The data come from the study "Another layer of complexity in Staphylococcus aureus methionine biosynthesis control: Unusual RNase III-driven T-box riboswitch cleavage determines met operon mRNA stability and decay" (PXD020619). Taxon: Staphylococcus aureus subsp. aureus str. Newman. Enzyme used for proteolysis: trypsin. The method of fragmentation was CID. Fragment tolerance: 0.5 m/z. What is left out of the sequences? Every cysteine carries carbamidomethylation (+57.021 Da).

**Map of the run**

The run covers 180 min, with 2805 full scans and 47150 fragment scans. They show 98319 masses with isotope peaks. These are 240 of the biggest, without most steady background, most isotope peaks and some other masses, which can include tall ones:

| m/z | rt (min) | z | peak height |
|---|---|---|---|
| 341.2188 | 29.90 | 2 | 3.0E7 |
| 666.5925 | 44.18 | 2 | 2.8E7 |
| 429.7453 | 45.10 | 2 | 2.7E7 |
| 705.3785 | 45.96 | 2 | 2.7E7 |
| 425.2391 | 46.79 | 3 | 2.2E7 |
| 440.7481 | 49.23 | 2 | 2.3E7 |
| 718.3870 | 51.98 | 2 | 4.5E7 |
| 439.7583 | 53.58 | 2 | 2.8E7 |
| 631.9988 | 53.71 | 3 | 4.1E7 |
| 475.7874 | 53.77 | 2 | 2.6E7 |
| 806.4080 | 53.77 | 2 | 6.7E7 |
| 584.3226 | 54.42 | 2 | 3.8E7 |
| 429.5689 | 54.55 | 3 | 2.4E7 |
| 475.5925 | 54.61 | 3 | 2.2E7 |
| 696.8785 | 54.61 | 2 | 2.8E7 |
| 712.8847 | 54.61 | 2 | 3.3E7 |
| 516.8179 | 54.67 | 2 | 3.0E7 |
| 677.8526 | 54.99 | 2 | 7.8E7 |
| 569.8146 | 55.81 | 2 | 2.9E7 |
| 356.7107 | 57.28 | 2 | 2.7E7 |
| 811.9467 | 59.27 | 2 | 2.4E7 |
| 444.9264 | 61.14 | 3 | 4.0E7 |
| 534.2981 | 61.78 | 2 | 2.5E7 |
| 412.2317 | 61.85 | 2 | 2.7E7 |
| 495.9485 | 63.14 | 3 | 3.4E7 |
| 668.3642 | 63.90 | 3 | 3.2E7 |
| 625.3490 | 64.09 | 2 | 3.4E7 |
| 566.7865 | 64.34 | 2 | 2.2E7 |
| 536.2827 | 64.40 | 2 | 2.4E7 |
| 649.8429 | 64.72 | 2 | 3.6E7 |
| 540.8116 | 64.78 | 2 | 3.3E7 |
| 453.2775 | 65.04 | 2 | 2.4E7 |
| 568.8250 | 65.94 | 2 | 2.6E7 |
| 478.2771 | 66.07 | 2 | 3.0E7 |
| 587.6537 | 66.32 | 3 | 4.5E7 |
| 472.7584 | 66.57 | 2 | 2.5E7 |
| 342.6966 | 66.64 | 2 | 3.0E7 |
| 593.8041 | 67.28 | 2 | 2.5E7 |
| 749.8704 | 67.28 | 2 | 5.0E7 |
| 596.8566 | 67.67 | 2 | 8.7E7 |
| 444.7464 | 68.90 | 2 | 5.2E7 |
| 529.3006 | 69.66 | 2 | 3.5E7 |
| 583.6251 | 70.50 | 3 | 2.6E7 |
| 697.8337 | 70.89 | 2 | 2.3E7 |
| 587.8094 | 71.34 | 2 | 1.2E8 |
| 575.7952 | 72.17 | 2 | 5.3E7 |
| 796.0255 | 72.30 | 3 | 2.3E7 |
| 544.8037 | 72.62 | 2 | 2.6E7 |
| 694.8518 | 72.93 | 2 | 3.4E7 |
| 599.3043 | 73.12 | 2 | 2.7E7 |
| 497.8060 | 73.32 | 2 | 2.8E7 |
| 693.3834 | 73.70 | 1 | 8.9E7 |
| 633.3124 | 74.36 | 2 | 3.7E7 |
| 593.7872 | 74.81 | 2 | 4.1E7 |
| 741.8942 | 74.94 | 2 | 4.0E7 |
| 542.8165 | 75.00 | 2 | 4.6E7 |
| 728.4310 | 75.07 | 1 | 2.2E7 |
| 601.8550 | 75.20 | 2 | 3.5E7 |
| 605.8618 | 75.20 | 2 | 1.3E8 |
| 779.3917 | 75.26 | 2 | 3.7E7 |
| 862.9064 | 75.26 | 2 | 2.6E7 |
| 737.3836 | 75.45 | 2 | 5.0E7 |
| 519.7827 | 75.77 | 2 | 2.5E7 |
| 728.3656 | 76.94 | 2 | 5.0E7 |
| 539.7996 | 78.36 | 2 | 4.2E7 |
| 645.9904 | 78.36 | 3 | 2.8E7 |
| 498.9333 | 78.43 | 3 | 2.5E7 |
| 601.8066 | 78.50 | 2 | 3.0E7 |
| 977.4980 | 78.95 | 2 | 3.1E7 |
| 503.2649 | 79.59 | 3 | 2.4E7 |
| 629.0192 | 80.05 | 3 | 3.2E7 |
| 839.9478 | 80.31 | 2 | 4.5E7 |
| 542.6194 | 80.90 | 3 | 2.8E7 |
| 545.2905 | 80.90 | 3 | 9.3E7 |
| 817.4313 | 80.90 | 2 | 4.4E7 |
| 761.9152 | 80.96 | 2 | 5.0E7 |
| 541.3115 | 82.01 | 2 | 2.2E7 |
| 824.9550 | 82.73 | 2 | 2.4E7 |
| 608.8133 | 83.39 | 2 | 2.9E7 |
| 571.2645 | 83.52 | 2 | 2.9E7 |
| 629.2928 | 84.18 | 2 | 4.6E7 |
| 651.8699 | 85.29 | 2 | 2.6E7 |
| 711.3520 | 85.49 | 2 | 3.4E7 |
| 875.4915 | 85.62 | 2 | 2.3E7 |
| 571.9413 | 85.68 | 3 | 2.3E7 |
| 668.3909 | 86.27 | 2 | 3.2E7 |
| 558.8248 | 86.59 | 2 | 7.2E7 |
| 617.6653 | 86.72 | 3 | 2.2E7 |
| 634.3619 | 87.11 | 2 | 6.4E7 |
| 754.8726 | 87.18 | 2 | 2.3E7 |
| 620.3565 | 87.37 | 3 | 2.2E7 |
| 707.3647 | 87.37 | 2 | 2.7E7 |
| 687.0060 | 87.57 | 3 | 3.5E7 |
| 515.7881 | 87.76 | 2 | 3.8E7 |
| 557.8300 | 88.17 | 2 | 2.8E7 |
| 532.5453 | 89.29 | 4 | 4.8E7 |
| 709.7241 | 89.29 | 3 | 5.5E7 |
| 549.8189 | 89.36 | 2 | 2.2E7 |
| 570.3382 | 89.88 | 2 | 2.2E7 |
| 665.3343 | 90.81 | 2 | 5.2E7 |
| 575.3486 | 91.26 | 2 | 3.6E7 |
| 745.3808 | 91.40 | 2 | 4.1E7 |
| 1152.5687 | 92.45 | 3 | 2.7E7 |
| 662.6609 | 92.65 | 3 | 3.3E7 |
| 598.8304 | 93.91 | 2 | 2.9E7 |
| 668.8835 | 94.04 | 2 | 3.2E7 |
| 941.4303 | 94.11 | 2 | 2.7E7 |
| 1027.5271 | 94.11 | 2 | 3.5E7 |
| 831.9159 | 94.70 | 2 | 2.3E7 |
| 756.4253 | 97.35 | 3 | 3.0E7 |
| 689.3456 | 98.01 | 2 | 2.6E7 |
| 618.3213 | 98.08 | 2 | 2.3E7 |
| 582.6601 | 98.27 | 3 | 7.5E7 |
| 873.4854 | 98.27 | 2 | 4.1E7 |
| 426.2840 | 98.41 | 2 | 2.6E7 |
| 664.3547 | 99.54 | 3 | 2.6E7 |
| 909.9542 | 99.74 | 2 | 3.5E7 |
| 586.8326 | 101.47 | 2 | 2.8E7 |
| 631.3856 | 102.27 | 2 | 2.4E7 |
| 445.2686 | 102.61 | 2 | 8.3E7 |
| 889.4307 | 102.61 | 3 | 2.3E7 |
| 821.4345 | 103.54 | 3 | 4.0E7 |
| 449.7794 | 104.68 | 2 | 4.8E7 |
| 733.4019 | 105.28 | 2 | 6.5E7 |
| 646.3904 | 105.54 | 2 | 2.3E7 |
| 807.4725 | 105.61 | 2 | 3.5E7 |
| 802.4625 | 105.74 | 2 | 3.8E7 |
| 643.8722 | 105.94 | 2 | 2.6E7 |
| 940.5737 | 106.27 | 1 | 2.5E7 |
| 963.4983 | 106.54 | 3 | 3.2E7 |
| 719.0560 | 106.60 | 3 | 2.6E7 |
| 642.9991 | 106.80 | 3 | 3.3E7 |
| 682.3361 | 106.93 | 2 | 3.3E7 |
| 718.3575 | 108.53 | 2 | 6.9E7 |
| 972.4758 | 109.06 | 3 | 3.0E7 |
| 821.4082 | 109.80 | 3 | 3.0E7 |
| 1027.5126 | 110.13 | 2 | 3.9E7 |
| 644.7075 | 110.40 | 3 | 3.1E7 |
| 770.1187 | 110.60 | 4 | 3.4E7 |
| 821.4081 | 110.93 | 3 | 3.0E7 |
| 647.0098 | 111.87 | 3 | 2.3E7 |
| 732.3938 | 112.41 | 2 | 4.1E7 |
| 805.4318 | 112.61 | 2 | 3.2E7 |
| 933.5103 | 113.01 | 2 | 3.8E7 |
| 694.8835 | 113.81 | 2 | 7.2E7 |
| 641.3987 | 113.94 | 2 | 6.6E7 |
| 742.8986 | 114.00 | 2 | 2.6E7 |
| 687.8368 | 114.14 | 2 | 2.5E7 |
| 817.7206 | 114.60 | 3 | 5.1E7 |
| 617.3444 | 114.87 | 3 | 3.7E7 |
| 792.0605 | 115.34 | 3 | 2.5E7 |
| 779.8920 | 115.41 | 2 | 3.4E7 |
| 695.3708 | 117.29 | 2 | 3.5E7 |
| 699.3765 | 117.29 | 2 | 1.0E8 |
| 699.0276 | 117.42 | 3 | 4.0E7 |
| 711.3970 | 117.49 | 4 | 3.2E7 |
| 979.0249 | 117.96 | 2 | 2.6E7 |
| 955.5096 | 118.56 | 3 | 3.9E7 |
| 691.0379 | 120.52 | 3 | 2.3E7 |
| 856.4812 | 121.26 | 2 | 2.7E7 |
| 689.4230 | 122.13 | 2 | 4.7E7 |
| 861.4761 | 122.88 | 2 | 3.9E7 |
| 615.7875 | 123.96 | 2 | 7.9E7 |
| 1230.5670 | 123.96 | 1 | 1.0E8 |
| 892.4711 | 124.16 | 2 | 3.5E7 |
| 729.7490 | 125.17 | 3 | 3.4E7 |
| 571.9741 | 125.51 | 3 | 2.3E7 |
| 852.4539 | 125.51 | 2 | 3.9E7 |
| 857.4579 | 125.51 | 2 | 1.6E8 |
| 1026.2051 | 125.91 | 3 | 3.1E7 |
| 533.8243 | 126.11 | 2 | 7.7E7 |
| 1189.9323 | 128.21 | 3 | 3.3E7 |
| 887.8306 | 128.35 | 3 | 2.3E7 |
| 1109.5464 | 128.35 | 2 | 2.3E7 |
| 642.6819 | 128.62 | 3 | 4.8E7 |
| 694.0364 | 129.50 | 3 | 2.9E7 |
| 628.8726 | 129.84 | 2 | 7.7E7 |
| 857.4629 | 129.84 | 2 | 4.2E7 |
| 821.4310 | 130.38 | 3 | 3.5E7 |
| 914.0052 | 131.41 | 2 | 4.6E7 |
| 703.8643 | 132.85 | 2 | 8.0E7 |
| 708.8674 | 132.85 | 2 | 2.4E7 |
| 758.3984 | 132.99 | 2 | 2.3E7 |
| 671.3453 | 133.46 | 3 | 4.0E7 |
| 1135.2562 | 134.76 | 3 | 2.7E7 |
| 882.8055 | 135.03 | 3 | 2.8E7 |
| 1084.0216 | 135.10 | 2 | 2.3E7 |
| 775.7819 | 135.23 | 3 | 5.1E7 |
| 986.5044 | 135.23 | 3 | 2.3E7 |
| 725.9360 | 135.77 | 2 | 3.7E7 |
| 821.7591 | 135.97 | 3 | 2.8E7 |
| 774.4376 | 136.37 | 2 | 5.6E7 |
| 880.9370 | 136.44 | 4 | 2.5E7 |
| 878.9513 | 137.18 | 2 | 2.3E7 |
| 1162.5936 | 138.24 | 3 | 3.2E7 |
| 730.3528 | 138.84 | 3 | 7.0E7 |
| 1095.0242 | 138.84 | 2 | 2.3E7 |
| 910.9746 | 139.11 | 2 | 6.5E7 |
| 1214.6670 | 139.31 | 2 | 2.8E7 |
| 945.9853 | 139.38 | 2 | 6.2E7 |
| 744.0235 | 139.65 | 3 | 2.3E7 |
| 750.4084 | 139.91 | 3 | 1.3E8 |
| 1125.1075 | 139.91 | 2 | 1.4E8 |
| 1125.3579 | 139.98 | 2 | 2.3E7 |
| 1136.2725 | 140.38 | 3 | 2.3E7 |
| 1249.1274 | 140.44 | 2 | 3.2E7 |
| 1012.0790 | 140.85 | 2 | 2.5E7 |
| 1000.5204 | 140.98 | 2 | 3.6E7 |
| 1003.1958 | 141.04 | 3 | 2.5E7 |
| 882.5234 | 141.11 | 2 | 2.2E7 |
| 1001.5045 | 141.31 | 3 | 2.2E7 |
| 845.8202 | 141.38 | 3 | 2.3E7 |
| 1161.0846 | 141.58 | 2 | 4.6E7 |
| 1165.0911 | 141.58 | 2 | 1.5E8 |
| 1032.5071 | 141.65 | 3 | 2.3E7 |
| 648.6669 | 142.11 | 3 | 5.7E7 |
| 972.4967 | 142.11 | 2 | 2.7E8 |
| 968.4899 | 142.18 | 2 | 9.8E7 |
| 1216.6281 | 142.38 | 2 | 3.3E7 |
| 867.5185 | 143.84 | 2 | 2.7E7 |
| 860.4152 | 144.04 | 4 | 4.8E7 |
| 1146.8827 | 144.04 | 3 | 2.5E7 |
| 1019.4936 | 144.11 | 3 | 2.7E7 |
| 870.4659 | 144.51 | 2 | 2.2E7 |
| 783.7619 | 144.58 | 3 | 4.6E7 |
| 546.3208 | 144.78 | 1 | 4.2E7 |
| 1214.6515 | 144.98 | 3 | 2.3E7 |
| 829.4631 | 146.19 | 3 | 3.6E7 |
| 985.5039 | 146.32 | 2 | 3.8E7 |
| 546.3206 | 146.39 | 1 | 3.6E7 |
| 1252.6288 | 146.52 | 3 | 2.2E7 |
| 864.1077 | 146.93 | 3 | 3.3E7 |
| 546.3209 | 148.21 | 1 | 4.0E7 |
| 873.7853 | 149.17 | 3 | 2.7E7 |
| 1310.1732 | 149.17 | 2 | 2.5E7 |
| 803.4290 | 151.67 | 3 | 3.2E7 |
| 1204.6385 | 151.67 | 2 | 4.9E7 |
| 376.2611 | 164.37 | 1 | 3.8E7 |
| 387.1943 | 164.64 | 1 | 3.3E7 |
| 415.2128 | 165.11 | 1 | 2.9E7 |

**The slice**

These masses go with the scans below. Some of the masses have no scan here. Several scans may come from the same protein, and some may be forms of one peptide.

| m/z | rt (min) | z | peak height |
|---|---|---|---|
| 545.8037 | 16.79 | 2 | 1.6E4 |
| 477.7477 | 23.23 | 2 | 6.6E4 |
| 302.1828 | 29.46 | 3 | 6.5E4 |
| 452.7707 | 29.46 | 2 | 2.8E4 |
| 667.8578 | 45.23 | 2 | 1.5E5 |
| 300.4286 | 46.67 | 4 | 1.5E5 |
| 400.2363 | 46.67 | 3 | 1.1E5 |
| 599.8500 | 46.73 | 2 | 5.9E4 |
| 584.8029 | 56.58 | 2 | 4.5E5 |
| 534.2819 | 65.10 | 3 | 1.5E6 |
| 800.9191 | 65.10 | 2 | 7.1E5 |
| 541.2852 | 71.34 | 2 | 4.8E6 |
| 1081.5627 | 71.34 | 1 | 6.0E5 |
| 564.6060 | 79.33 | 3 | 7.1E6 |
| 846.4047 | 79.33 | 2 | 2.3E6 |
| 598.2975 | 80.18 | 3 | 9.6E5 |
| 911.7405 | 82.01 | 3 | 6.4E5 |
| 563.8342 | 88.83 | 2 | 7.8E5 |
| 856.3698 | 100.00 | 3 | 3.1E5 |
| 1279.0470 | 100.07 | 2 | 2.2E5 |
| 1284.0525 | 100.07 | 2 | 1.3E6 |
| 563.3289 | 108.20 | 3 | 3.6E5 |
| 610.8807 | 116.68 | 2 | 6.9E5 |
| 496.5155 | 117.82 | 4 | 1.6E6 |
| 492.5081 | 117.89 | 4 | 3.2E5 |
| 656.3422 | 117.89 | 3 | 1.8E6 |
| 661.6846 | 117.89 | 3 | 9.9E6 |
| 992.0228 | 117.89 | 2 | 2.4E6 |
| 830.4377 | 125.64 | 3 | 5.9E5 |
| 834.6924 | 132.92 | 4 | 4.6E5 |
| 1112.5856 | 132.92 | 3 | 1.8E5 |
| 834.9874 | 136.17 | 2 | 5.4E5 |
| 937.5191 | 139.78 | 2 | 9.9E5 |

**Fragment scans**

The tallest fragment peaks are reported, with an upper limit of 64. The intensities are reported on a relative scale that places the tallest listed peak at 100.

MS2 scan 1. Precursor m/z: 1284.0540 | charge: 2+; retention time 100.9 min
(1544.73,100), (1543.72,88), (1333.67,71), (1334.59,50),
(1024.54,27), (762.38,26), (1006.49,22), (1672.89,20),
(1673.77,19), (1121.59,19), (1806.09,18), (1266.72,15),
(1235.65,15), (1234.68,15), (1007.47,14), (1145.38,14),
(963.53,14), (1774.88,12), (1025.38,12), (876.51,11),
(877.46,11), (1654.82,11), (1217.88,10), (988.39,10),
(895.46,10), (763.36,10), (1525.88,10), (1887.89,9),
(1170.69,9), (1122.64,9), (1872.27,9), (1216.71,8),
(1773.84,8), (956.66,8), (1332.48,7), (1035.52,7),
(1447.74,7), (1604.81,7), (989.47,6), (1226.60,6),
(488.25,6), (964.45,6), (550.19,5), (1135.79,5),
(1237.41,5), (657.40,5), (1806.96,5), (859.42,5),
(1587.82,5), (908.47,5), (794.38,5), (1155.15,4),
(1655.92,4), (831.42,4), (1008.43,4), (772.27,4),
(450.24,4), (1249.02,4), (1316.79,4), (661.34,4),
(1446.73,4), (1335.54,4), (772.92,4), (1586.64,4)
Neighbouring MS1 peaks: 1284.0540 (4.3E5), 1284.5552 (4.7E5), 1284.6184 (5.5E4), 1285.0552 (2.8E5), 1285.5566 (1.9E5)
Matches:
  DYGESELTEPLPDSASNPDSDYR(+10) (prob. 99%)
Source protein: Uncharacterized hydrolase SAV2581 (SAV2581, Q99R57)
Fragment annotation:
762.38 y6+
763.36 y6+ M+1
794.38 b7+
859.42 y7-NH3+
876.51 y7+
895.46 b8+
963.53 y8+
964.45 y8+ M+1
1006.49 b9-H2O+
1007.47 b9-H2O+ M+1
1024.54 b9+
1025.38 b9+ M+1
1121.59 y10+ or b10+
1145.38 y21++
1216.71 b11-H2O+
1217.88 y22-H2O++
1226.60 y22++
1234.68 b11+
1333.67 y12+
1334.59 y12+ M+1
1525.88 y14-H2O+
1543.72 y14+
1544.73 y14+ M+1
1587.82 b15-NH3+
1604.81 b15+
1654.82 y15-H2O+
1672.89 y15+
1673.77 y15+ M+1
1773.84 y16+

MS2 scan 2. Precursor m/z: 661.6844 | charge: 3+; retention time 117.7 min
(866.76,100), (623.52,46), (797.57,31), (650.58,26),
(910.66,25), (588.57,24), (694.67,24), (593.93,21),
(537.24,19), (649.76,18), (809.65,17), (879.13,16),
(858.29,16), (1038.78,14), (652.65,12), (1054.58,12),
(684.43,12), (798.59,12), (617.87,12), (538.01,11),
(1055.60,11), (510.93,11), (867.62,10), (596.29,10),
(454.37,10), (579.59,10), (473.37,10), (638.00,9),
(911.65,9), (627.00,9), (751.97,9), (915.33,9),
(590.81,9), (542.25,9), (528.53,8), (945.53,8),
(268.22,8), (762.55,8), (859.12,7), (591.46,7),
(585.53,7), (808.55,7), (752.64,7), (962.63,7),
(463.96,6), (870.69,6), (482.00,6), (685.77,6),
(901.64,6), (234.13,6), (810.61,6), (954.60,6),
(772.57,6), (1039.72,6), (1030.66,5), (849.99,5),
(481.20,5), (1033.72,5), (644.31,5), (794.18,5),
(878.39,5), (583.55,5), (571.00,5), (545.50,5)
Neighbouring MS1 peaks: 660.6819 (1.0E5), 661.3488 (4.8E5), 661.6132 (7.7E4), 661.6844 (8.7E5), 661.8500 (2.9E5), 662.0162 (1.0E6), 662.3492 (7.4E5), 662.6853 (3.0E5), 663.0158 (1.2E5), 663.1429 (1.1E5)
Matches:
  DK(+8)NDDIVHQILTEGLEK(+8) (prob. 99%)
Source protein: Uncharacterized hydrolase SAV2581 (SAV2581, Q99R57)
Fragment annotation:
234.13 b2-H2O+
454.37 y4+
473.37 b8++
481.20 b4+
510.93 b13+++ or y9-H2O++
528.53 b9-H2O++
537.24 b9++
579.59 y10-H2O++
583.55 y5+
588.57 y10++
593.93 b10++
596.29 b5+
623.52 y16+++
638.00 y11++
650.58 b11++
684.43 y6+
694.67 y12++
751.97 y13++
794.18 b14++
797.57 y7+
798.59 y7+ M+1
808.55 b7+
809.65 y14++
866.76 y15++
910.66 y8+
911.65 y8+ M+1
915.33 b16++
945.53 b8+
1038.78 y9+
1039.72 y9+ M+1

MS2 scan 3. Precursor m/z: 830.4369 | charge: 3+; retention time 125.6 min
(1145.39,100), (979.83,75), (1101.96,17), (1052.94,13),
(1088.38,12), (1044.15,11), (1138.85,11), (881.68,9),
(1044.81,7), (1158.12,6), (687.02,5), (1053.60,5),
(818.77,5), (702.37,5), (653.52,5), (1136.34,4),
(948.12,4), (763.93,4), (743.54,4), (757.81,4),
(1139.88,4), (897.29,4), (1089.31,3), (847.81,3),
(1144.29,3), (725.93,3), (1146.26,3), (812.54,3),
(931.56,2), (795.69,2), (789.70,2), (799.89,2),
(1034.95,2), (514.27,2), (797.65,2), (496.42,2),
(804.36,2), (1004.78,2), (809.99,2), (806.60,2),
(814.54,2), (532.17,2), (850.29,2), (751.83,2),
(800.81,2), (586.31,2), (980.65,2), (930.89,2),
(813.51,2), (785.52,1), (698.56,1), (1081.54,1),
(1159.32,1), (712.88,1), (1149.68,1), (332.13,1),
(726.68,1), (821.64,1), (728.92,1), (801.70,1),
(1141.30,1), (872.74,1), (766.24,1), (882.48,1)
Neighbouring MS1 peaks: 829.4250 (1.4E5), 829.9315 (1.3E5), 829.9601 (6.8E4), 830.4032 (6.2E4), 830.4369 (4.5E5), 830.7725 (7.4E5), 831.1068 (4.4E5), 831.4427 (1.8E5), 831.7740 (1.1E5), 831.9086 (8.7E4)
Matches:
  SLSDEPVYILGSSSGSIVAMHVLK (prob. 99%)
Source protein: Uncharacterized hydrolase SAV2581 (SAV2581, Q99R57)
Fragment annotation:
514.27 b5-H2O+
653.52 y19+++
687.02 y14++
743.54 y15++
763.93 y22+++
799.89 y16++
881.68 y17++
979.83 y19++
1044.15 y20++
1101.96 y21++
1145.39 y22++

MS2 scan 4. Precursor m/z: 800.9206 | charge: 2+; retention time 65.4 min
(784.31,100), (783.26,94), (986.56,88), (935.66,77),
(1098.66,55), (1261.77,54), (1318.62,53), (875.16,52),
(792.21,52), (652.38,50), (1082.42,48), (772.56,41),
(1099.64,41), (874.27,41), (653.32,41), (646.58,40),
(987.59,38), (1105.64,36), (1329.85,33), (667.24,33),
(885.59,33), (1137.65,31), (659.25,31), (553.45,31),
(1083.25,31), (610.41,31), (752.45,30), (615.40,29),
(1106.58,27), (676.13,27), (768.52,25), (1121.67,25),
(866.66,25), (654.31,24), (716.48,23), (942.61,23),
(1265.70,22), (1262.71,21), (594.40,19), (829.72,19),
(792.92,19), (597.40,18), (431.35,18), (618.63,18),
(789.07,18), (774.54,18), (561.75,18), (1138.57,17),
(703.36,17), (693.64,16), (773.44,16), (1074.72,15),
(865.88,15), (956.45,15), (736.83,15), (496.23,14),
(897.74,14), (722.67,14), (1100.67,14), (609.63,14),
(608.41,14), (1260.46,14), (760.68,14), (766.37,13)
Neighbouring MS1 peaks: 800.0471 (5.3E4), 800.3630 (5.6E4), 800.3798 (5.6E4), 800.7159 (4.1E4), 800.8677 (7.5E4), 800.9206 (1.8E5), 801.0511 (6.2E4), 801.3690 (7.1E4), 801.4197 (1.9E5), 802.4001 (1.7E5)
Matches:
  YSDK(+8)ITLLNGTDSR(+10) (prob. 99%)
Source protein: Uncharacterized hydrolase SAV2581 (SAV2581, Q99R57)
Fragment annotation:
597.40 b5-H2O+
615.40 b5+
618.63 y11++
659.25 y6+
676.13 y12++
716.48 b6+
772.56 y7+
773.44 y7+ M+1
792.21 precursor-H2O++
829.72 b7+
885.59 y8+
942.61 b8+
986.56 y9+
987.59 y9+ M+1
1099.64 y10+
1100.67 y10+ M+1
1329.85 b12+

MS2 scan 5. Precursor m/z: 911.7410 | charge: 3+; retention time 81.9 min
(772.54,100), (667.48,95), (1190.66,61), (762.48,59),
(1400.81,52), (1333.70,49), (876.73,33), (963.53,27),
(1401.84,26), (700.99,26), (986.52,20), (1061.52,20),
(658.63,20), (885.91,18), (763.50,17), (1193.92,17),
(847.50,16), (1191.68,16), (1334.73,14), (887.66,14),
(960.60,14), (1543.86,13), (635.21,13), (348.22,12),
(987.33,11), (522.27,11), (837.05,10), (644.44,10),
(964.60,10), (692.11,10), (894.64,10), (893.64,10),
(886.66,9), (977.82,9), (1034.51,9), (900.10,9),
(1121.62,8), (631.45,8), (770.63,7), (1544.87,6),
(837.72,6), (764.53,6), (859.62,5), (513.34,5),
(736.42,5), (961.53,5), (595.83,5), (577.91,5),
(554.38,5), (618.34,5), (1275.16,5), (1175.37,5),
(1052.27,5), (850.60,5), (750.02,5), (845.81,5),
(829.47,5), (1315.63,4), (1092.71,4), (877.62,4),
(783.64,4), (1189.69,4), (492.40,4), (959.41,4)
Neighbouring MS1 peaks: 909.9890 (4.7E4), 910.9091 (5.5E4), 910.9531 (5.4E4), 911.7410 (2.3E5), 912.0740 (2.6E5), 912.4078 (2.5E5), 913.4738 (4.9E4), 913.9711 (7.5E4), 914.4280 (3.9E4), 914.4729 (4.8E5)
Compared with scan 1, the neutral mass is about 166.11 Da heavier. Recurring here: scan 1's y6+, y8+, y12+ and y14+. Shifted by that mass: scan 1's b7+ to 960.60 (b8+ here), b8+ to 1061.52 (b9+ here), b9+ to 1190.66 (b10+ here), b11+ to 1400.81 (b12+ here).
Matches:
  R(+10)DYGESELTEPLPDSASNPDSDYR(+10) (prob. 99%)
Source protein: Uncharacterized hydrolase SAV2581 (SAV2581, Q99R57)
Fragment annotation:
348.22 y2+
595.83 b10++
631.45 b5+
644.44 b11++
658.63 y12-H2O++
667.48 y12++
692.11 b12-H2O++
700.99 b12++
762.48 y6+
763.50 y6+ M+1
772.54 y14++
829.47 b7-H2O+
837.05 y15++
847.50 b7+
850.60 b15++
885.91 b16++
887.66 y16++
960.60 b8+
961.53 b8+ M+1
963.53 y8+
964.60 y8+ M+1
977.82 b18-H2O++
986.52 b18++
1034.51 y9+
1052.27 y19++
1061.52 b9+
1092.71 b20++
1121.62 y10+
1190.66 b10+
1191.68 b10+ M+1
1193.92 b22++
1315.63 y12-H2O+
1333.70 y12+
1334.73 y12+ M+1
1400.81 b12+
1401.84 b12+ M+1
1543.86 y14+
1544.87 y14+ M+1

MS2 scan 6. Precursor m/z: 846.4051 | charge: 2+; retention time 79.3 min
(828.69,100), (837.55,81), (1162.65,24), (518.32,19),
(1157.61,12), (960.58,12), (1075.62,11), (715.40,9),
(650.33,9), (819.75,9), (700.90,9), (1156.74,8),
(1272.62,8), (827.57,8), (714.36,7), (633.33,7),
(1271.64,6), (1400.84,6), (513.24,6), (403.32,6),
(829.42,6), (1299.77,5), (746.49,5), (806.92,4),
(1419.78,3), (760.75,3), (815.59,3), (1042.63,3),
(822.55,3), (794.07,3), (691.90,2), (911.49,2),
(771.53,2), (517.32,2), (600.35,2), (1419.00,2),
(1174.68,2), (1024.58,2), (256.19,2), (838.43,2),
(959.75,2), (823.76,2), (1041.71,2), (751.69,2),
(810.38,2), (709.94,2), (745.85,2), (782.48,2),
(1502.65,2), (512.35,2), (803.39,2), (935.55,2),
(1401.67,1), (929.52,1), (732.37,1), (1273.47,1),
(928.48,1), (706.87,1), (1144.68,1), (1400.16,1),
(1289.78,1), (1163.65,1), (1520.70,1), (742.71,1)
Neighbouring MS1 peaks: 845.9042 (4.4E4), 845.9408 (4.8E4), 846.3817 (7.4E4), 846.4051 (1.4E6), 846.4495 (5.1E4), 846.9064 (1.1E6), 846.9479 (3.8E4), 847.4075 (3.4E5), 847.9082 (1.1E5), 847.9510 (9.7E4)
Matches:
  QYTHSDITLDDFTK(+8) (prob. 99%)
Source protein: Uncharacterized hydrolase SAV2581 (SAV2581, Q99R57)
Fragment annotation:
256.19 y2+
403.32 y3+
513.24 b4-NH3+
518.32 y4+
600.35 b5-NH3+
633.33 y5+
650.33 y11++
691.90 y12-H2O++
700.90 y12++
714.36 b6-H2O+
715.40 b6-NH3+
732.37 b6+
746.49 y6+
827.57 b7-H2O+
829.42 y7-H2O+
837.55 precursor-H2O++
928.48 b8-H2O+
960.58 y8+
1042.63 b9-NH3+
1075.62 y9+
1144.68 y10-H2O+
1156.74 b10-H2O+
1157.61 b10-NH3+
1162.65 y10+
1163.65 y10+ M+1
1174.68 b10+
1271.64 b11-H2O+
1272.62 b11-NH3+
1273.47 b11-NH3+ M+1
1299.77 y11+
1400.84 y12+
1401.67 y12+ M+1
1419.78 b12-NH3+

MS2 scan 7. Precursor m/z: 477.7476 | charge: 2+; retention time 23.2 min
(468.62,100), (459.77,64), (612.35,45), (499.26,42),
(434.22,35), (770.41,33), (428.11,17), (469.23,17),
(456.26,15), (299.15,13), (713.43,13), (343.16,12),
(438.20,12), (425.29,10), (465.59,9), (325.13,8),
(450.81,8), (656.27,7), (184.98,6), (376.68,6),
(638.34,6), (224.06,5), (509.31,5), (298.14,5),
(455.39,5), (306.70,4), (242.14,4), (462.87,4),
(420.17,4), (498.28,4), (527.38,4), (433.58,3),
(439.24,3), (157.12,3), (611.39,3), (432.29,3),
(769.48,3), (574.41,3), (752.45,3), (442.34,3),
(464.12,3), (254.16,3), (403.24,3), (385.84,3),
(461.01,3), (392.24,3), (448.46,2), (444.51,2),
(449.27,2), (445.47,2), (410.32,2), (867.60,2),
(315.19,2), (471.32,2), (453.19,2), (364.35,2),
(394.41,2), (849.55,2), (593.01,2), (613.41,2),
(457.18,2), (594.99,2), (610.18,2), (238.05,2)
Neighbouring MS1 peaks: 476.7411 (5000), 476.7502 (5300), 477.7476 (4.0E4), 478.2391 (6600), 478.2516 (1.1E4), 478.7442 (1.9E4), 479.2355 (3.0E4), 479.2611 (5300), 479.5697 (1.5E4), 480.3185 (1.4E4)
Matches:
  SPGTLAENR(+10) (prob. 99%)
Source protein: SsrA-binding protein (smpB, A6QF90)
Fragment annotation:
157.12 a2+
224.06 b3-H2O+
242.14 b3+
299.15 y2+
306.70 y5++
315.19 a4+
325.13 b4-H2O+
343.16 b4+
425.29 y8-H2O++
428.11 y3+
434.22 y8++
438.20 b5-H2O+
439.24 b5-H2O+ M+1
456.26 b5+
457.18 b5+ M+1
468.62 precursor-H2O++
499.26 y4+
509.31 b6-H2O+
527.38 b6+
612.35 y5+
613.41 y5+ M+1
638.34 b7-H2O+
656.27 b7+
713.43 y6+
770.41 y7+
867.60 y8+

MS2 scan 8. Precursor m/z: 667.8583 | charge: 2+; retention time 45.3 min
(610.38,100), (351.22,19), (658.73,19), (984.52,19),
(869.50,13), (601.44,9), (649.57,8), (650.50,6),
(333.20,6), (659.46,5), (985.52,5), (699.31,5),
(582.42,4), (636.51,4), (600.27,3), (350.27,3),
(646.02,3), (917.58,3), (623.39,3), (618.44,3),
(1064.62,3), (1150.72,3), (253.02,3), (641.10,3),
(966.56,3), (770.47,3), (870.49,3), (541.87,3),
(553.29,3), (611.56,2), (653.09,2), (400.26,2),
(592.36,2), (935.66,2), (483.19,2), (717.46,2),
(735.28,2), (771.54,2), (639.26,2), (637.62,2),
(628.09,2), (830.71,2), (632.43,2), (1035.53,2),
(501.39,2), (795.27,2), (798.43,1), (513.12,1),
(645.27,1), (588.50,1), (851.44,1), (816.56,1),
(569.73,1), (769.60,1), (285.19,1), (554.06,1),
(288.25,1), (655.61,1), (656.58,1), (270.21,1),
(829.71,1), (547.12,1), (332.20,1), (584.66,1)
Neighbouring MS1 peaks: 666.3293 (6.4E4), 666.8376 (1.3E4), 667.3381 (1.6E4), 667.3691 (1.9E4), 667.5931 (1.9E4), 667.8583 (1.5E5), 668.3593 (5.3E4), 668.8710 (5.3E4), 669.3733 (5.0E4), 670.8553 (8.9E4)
Matches:
  DHFTVVAVDR(+10)R(+10) (prob. 99%)
Source protein: Uncharacterized hydrolase SAV2581 (SAV2581, Q99R57)
Fragment annotation:
253.02 b2+
333.20 y2-H2O+
351.22 y2+
400.26 b3+
541.87 y9++
582.42 b5-H2O+
600.27 b5+
601.44 y10-H2O++
610.38 y10++
618.44 y5-H2O+
636.51 y5+
637.62 y5+ M+1
658.73 precursor-H2O++
699.31 b6+
770.47 b7+
771.54 b7+ M+1
869.50 b8+
870.49 b8+ M+1
917.58 y8-H2O+
935.66 y8+
966.56 b9-H2O+
984.52 b9+
985.52 b9+ M+1
1064.62 y9-H2O+
1150.72 b10+

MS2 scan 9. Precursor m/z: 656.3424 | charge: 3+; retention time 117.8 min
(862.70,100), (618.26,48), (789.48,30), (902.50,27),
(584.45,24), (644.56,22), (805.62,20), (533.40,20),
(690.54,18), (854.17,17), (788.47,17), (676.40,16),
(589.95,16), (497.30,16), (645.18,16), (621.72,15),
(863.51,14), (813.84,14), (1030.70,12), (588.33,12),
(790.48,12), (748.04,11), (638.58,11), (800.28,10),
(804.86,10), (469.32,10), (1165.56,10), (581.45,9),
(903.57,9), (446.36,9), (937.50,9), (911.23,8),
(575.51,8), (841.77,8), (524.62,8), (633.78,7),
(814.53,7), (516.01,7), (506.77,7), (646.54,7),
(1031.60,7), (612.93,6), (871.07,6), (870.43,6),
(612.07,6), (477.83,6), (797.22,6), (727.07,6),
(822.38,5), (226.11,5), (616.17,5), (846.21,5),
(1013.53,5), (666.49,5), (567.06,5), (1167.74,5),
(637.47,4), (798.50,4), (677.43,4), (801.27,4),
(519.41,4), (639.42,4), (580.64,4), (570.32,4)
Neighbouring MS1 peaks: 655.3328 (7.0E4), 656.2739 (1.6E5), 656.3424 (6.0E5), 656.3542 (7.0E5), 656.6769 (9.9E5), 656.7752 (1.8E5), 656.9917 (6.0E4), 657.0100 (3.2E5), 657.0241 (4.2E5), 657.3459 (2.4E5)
Matches:
  DKNDDIVHQILTEGLEK (prob. 99%)
Source protein: Uncharacterized hydrolase SAV2581 (SAV2581, Q99R57)
Fragment annotation:
226.11 b2-H2O+
446.36 y4+
469.32 b8++
516.01 y9++
533.40 b9++
570.32 b5-H2O+
584.45 y10++
588.33 b5+
589.95 b10++
618.26 y16+++
637.47 b11-H2O++
646.54 b11++
676.40 y6+
677.43 y6+ M+1
690.54 y12++
748.04 y13++
789.48 y7+
790.48 y7+ M+1
800.28 b7+
801.27 b7+ M+1
805.62 y14++
862.70 y15++
902.50 y8+
903.57 y8+ M+1
911.23 b16++
937.50 b8+
1030.70 y9+
1031.60 y9+ M+1
1167.74 y10+

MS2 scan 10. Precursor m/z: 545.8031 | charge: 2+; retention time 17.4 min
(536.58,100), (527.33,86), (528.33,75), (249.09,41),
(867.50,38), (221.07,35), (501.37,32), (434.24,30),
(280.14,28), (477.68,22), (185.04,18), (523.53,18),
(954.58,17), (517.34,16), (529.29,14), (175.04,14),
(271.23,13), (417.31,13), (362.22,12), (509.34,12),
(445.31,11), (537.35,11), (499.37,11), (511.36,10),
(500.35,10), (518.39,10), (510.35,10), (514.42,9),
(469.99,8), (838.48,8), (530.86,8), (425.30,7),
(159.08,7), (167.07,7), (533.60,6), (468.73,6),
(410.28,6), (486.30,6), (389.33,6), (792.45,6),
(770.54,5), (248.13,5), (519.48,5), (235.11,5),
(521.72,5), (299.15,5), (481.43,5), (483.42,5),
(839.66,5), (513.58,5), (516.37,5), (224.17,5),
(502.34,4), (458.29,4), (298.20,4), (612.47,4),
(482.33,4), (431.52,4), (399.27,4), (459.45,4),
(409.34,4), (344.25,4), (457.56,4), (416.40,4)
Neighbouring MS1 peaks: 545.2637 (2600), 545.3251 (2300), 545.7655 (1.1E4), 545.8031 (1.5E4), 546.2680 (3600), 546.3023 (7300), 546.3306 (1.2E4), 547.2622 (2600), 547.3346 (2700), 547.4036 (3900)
Relative to scan 7, the neutral mass is about 136.11 Da heavier. Shared peaks include scan 7's y2+, y4+, y5+, y7+, y8+ and y8++. Shifted by that mass: scan 7's b7+ to 792.45 (b8+ here).
Matches:
  K(+8)SPGTLAENR(+10) (prob. 99%)
Source protein: SsrA-binding protein (smpB, A6QF90)
Fragment annotation:
167.07 y1-H2O+
185.04 y1+
224.17 b2+
299.15 y2+
410.28 y3-H2O+
434.24 y8++
481.43 y4-H2O+
499.37 y4+
536.58 precursor-H2O++
612.47 y5+
770.54 y7+
792.45 b8+
867.50 y8+
954.58 y9+

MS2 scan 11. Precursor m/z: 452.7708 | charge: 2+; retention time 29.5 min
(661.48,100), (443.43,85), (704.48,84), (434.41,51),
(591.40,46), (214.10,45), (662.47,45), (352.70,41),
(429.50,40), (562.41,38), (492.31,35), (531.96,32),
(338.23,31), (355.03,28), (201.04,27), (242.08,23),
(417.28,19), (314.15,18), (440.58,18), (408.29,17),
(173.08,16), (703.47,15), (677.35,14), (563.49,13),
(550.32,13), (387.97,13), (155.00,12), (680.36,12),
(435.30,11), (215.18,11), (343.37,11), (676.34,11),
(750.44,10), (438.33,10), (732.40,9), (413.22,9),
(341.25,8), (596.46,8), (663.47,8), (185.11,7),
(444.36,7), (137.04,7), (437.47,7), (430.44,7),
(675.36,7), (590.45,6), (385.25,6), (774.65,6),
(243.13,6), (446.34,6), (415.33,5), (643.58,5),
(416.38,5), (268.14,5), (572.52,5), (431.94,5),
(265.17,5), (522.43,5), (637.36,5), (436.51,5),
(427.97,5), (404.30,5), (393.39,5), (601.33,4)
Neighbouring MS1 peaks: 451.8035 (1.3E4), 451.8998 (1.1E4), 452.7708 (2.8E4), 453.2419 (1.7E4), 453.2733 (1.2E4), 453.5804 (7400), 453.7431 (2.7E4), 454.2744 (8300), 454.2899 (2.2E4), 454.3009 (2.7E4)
Matches:
  AELVHSIK(+8) (prob. 99%)
Source protein: Isoprenyl transferase (uppS, P60476)
Fragment annotation:
137.04 y1-H2O+
155.00 y1+
173.08 a2+
201.04 b2+
268.14 y2+
314.15 b3+
338.23 y3-NH3+
352.70 y6++
385.25 a4+
413.22 b4+
417.28 y7++
443.43 precursor-H2O++
492.31 y4+
550.32 b5+
591.40 y5+
637.36 b6+
704.48 y6+
732.40 b7-H2O+
750.44 b7+

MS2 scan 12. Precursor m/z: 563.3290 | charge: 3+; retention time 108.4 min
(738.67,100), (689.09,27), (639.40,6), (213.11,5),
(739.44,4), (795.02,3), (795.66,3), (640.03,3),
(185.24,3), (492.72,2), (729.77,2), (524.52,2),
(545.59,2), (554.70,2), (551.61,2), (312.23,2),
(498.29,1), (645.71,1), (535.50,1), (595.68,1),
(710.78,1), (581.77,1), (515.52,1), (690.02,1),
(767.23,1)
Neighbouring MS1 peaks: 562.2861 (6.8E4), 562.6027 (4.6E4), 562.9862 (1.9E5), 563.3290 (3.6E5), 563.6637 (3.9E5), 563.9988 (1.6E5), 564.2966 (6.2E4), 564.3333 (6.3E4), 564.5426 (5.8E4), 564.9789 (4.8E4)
Matches:
  VLVVDDEHSIVTLLK(+8) (prob. 99%)
Source protein: Alkaline phosphatase synthesis transcriptional regulatory protein (phoP, A0A0H3KGZ9)
Fragment annotation:
185.24 a2+
213.11 b2+
492.72 y13+++
639.40 y11++
689.09 y12++
738.67 y13++
795.02 y14++

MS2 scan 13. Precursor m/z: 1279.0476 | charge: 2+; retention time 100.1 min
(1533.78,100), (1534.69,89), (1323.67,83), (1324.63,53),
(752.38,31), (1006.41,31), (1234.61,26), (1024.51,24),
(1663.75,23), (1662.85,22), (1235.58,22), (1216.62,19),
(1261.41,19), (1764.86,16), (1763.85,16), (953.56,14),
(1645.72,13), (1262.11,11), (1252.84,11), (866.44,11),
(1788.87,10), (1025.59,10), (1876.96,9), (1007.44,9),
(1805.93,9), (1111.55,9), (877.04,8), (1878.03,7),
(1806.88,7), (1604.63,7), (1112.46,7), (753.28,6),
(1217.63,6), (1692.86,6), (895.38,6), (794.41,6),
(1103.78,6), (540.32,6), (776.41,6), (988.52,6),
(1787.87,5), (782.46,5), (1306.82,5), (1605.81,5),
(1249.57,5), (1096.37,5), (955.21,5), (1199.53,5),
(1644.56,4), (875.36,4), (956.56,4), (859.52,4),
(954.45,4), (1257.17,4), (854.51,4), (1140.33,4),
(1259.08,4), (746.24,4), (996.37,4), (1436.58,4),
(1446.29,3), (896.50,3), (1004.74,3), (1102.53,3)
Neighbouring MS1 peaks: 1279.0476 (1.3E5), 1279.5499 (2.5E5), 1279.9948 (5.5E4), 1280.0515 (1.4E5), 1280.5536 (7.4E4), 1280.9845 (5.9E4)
Relative to scan 1, this peptide measures about 10.01 Da lighter. Shared peaks include that scan's b7+, b8+ and b11+. Shifted by that mass: scan 1's y6+ to 752.38, y7+ to 866.44, y8+ to 953.56, y12+ to 1323.67, y14+ to 1533.78.
Matches:
  DYGESELTEPLPDSASNPDSDYR (prob. 99%)
Source protein: Uncharacterized hydrolase SAV2581 (SAV2581, Q99R57)
Fragment annotation:
540.32 y4+
752.38 y6+
753.28 y6+ M+1
776.41 b7-H2O+
794.41 b7+
866.44 y7+
895.38 b8+
896.50 b8+ M+1
953.56 y8+
954.45 y8+ M+1
1006.41 b9-H2O+
1007.44 b9-H2O+ M+1
1024.51 b9+ or y9+
1102.53 y20-H2O++
1111.55 y10+
1112.46 y10+ M+1
1140.33 y21++
1216.62 b11-H2O+
1234.61 b11+
1235.58 b11+ M+1
1323.67 y12+
1324.63 y12+ M+1
1436.58 y13+
1533.78 y14+
1534.69 y14+ M+1
1645.72 y15-NH3+
1662.85 y15+
1663.75 y15+ M+1
1763.85 y16+
1764.86 y16+ M+1
1787.87 b17-H2O+
1788.87 b17-NH3+
1805.93 b17+
1806.88 b17+ M+1
1876.96 y17+
1878.03 y17+ M+1

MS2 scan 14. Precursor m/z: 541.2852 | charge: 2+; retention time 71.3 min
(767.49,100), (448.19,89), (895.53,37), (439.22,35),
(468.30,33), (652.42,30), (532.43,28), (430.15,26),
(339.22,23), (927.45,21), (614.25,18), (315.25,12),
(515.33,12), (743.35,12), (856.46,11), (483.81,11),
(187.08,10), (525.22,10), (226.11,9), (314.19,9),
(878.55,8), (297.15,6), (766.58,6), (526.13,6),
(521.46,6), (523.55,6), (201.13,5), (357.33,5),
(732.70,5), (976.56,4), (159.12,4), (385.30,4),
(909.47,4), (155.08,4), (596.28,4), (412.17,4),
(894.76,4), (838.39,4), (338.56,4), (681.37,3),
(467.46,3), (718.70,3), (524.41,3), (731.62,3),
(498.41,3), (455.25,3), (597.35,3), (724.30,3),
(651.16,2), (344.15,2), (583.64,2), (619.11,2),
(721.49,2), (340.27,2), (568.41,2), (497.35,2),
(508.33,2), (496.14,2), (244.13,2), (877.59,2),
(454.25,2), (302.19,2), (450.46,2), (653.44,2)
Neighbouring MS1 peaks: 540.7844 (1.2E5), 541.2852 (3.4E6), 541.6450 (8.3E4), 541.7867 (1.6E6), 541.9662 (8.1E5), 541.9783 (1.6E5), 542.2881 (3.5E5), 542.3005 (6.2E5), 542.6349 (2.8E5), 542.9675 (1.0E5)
Matches:
  DAQDIAELAK(+8) (prob. 99%)
Source protein: Uncharacterized hydrolase SAV2581 (SAV2581, Q99R57)
Fragment annotation:
155.08 y1+
159.12 a2+
187.08 b2+
226.11 y2+
297.15 b3-H2O+
315.25 b3+
339.22 y3+
412.17 b4-H2O+
430.15 b4+
439.22 y8-H2O++
448.19 y8++
468.30 y4+
483.81 y9++
525.22 b5-H2O+
532.43 precursor-H2O++
596.28 b6-H2O+
614.25 b6+
652.42 y6+
653.44 y6+ M+1
743.35 b7+
767.49 y7+
838.39 b8-H2O+
856.46 b8+
877.59 y8-H2O+
878.55 y8-NH3+
895.53 y8+
909.47 b9-H2O+
927.45 b9+

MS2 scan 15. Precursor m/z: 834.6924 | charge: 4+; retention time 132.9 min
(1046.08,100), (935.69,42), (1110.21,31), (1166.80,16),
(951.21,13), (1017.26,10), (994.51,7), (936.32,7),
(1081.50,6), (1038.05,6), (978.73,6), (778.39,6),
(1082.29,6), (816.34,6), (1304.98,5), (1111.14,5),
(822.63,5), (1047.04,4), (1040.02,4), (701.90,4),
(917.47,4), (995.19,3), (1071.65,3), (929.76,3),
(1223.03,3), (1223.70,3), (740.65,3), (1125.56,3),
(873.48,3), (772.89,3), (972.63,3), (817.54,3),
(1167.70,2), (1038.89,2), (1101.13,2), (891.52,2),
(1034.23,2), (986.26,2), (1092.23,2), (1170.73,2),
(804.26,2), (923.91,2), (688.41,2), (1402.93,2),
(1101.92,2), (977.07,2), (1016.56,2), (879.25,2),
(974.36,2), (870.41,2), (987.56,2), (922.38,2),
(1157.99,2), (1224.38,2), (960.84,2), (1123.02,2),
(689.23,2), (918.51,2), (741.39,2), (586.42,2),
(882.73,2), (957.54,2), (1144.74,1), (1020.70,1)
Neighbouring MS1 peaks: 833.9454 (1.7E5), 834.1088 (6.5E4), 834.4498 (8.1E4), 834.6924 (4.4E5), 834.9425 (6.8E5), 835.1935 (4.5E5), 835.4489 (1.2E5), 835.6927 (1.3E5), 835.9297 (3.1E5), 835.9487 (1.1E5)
Relative to scan 3, the neutral mass is about 846.45 Da heavier. Shifted by that mass, divided by the ion's charge: scan 3's y14++ to 1110.21 (y21++ here), y15++ to 1166.80 (y22++ here), y17++ to 1304.98 (y24++ here), y19+++ to 935.69 (y26+++ here), y22+++ to 1046.08 (y29+++ here).
Matches:
  SLSDEPVYILGSSSGSIVAMHVLK(+8)DYPEVVK(+8) (prob. 99%)
Source protein: Uncharacterized hydrolase SAV2581 (SAV2581, Q99R57)
Fragment annotation:
873.48 b8-H2O+
891.52 b8+
935.69 y26+++
951.21 y17++
994.51 y18++
1017.26 y28+++
1038.05 y19++
1046.08 y29+++
1081.50 y20++
1110.21 y21++
1166.80 y22++
1304.98 y24++

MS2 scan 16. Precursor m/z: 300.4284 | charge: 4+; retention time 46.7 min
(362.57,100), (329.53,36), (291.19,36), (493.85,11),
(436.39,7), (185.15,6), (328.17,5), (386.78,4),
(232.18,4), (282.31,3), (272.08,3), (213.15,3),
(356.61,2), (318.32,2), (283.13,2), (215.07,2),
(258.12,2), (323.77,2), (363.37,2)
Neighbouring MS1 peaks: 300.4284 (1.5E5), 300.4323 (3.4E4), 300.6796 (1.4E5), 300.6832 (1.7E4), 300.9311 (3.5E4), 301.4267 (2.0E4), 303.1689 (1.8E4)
Matches:
  IVDVHISHLR(+10) (prob. 99%)
Source protein: Alkaline phosphatase synthesis transcriptional regulatory protein (phoP, A0A0H3KGZ9)
Fragment annotation:
213.15 b2+
291.19 y7+++
318.32 y5++
328.17 b3+
329.53 y8+++
362.57 y9+++
386.78 y6++
436.39 y7++
493.85 y8++

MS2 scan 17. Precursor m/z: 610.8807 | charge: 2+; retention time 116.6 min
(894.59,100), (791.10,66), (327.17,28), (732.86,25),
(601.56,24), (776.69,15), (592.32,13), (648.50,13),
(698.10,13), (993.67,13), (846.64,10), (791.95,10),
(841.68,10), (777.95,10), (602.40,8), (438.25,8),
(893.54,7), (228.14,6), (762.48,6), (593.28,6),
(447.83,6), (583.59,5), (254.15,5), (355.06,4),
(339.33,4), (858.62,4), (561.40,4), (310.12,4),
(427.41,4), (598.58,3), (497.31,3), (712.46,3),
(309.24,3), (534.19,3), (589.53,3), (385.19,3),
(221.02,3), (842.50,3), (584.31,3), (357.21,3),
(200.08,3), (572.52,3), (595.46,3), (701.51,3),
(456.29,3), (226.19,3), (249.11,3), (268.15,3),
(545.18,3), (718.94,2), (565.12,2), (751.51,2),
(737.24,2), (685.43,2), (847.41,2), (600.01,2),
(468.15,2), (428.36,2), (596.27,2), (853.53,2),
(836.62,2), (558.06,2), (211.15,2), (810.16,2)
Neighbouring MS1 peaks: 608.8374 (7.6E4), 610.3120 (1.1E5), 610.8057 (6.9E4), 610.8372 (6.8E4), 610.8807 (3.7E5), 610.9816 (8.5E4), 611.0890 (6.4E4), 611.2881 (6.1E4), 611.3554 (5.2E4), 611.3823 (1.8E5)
Matches: unassigned

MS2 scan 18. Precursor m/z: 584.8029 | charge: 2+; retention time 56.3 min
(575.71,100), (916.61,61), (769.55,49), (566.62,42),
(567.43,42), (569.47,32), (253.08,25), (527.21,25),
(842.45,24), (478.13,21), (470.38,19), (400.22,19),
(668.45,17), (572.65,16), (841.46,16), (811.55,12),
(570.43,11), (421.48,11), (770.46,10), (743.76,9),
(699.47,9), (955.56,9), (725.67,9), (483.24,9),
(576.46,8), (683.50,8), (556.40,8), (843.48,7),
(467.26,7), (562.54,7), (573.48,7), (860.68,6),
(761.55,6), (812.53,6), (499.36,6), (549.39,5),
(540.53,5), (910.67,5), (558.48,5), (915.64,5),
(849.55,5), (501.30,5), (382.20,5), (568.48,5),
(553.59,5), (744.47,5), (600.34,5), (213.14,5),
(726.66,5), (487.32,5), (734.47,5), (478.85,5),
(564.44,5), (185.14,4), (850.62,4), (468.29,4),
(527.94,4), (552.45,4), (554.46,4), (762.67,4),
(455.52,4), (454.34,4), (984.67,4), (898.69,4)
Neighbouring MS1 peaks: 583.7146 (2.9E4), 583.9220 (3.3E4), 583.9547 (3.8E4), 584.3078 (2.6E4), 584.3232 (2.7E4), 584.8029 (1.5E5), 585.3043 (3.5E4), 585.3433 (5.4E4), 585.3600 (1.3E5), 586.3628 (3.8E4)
Relative to scan 8, the neutral mass is about 166.11 Da lighter. Shared peaks include scan 8's b2+, b3+, b5+, b6+ and b9+. Shifted by that mass: that scan's y2+ to 185.14 (y1+ here), y5+ to 470.38 (y4+ here), y8+ to 769.55 (y7+ here).
Matches:
  DHFTVVAVDR(+10) (prob. 99%)
Source protein: Uncharacterized hydrolase SAV2581 (SAV2581, Q99R57)
Fragment annotation:
185.14 y1+
253.08 b2+
400.22 b3+
470.38 y4+
483.24 b4-H2O+
501.30 b4+
552.45 y5-NH3+
569.47 y5+
570.43 y5+ M+1
575.71 precursor-H2O++
600.34 b5+
668.45 y6+
699.47 b6+
769.55 y7+
916.61 y8+
984.67 b9+

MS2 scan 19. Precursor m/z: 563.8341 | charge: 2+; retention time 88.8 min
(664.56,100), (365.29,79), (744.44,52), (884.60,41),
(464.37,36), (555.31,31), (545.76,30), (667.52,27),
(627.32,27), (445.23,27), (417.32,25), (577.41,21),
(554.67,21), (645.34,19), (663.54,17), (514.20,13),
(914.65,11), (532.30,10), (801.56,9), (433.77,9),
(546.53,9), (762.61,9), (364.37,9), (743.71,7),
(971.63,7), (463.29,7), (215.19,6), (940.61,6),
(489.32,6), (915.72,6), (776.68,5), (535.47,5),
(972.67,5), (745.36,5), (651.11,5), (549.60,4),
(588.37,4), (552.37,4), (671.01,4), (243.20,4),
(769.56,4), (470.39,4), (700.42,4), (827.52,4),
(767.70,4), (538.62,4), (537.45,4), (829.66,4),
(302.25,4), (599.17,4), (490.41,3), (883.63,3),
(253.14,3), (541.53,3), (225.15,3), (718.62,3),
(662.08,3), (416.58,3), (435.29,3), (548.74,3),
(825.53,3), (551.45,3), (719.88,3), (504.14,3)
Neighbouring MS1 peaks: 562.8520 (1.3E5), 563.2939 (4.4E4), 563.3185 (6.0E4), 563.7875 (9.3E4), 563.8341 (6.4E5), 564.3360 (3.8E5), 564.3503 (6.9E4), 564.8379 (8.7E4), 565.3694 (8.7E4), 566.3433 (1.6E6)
Matches:
  EIGYSIVPLK(+8) (prob. 99%)
Source protein: SsrA-binding protein (smpB, A6QF90)
Fragment annotation:
215.19 a2+
225.15 b2-H2O+
243.20 b2+
365.29 y3+
433.77 y8-H2O++
435.29 a4+
445.23 b4-H2O+
463.29 b4+
464.37 y4+
532.30 b5-H2O+
555.31 precursor-H2O++
577.41 y5+
645.34 b6-H2O+
663.54 b6+
664.56 y6+
744.44 b7-H2O+
745.36 b7-H2O+ M+1
762.61 b7+
827.52 y7+
884.60 y8+

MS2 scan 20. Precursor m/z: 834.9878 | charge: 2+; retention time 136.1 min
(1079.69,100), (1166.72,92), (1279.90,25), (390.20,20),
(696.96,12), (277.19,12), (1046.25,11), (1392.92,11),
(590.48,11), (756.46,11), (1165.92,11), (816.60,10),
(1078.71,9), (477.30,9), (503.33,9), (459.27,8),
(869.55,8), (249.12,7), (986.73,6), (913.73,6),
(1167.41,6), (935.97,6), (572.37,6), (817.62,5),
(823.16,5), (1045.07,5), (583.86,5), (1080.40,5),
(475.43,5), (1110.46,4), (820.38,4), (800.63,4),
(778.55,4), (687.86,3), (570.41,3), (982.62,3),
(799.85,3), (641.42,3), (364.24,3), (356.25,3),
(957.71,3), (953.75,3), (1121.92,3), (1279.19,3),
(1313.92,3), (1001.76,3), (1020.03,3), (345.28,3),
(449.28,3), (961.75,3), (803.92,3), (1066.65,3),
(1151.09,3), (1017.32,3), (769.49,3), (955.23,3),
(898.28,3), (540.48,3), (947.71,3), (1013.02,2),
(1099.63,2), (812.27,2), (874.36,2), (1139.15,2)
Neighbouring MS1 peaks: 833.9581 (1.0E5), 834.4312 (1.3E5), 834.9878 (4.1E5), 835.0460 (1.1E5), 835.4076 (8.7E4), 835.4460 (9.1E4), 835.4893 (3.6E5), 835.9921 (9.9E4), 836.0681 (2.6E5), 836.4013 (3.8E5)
Matches:
  LYLISPILDATLSNK(+8) (prob. 99%)
Source protein: Esterase-like protein (NWMN_2251, A0A0H3KA53)
Fragment annotation:
249.12 a2+
277.19 b2+
356.25 y3+
390.20 b3+
475.43 a4+
503.33 b4+
540.48 y10++
570.41 y5+
572.37 b5-H2O+
583.86 y11++
590.48 b5+
641.42 y6+
696.96 y13++
756.46 y7+
778.55 y14++
800.63 b7+
869.55 y8+
913.73 b8+
982.62 y9+
1079.69 y10+
1099.63 b10+
1166.72 y11+
1279.90 y12+
1313.92 b12+
1392.92 y13+

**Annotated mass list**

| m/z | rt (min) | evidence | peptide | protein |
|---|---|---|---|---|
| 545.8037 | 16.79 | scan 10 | K(+8)SPGTLAENR(+10) | smpB |
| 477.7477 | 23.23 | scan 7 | SPGTLAENR(+10) | smpB |
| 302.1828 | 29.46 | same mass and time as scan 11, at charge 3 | AELVHSIK(+8) | uppS |
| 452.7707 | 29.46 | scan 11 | AELVHSIK(+8) | uppS |
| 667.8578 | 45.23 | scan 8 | DHFTVVAVDR(+10)R(+10) | SAV2581 |
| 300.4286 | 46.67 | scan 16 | IVDVHISHLR(+10) | phoP |
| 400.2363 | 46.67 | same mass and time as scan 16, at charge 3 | IVDVHISHLR(+10) | phoP |
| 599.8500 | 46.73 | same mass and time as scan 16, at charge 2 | IVDVHISHLR(+10) | phoP |
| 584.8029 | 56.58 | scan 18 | DHFTVVAVDR(+10) | SAV2581 |
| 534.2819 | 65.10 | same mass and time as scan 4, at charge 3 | YSDK(+8)ITLLNGTDSR(+10) | SAV2581 |
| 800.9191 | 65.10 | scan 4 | YSDK(+8)ITLLNGTDSR(+10) | SAV2581 |
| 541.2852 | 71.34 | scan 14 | DAQDIAELAK(+8) | SAV2581 |
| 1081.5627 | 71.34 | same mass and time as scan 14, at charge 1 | DAQDIAELAK(+8) | SAV2581 |
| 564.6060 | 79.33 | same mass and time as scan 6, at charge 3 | QYTHSDITLDDFTK(+8) | SAV2581 |
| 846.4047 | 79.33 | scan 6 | QYTHSDITLDDFTK(+8) | SAV2581 |
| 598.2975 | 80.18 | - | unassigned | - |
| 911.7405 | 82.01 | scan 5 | R(+10)DYGESELTEPLPDSASNPDSDYR(+10) | SAV2581 |
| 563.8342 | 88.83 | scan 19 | EIGYSIVPLK(+8) | smpB |
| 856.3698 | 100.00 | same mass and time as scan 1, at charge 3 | DYGESELTEPLPDSASNPDSDYR(+10) | SAV2581 |
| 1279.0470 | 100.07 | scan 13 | DYGESELTEPLPDSASNPDSDYR | SAV2581 |
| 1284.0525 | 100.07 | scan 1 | DYGESELTEPLPDSASNPDSDYR(+10) | SAV2581 |
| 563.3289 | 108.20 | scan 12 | VLVVDDEHSIVTLLK(+8) | phoP |
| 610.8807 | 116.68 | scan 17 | unassigned | - |
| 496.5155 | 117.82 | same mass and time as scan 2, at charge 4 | DK(+8)NDDIVHQILTEGLEK(+8) | SAV2581 |
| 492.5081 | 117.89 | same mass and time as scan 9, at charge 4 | DKNDDIVHQILTEGLEK | SAV2581 |
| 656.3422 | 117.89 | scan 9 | DKNDDIVHQILTEGLEK | SAV2581 |
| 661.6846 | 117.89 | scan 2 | DK(+8)NDDIVHQILTEGLEK(+8) | SAV2581 |
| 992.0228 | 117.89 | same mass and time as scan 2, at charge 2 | DK(+8)NDDIVHQILTEGLEK(+8) | SAV2581 |
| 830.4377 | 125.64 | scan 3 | SLSDEPVYILGSSSGSIVAMHVLK | SAV2581 |
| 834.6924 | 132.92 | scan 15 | SLSDEPVYILGSSSGSIVAMHVLK(+8)DYPEVVK(+8) | SAV2581 |
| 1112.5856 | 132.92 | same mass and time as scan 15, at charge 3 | SLSDEPVYILGSSSGSIVAMHVLK(+8)DYPEVVK(+8) | SAV2581 |
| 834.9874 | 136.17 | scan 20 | LYLISPILDATLSNK(+8) | Esterase-like protein (A0A0H3KA53) |
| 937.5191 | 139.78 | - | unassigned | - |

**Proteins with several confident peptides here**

- Scans 1, 2, 3, 4, 5, 6, 8, 9, 13, 14, 15 and 18: 10 peptides of Uncharacterized hydrolase SAV2581 (SAV2581, Q99R57). These scans cover residues 44-77, 81-121, 142-158 and 204-231 of its 276 residues.
- Scans 7, 10 and 19: 3 peptides of SsrA-binding protein (smpB, A6QF90). These scans cover residues 5-14 and 101-110 of its 154 residues.
- Scans 12 and 16: 2 peptides of Alkaline phosphatase synthesis transcriptional regulatory protein (phoP, A0A0H3KGZ9). These scans cover residues 5-19 and 196-205 of its 234 residues.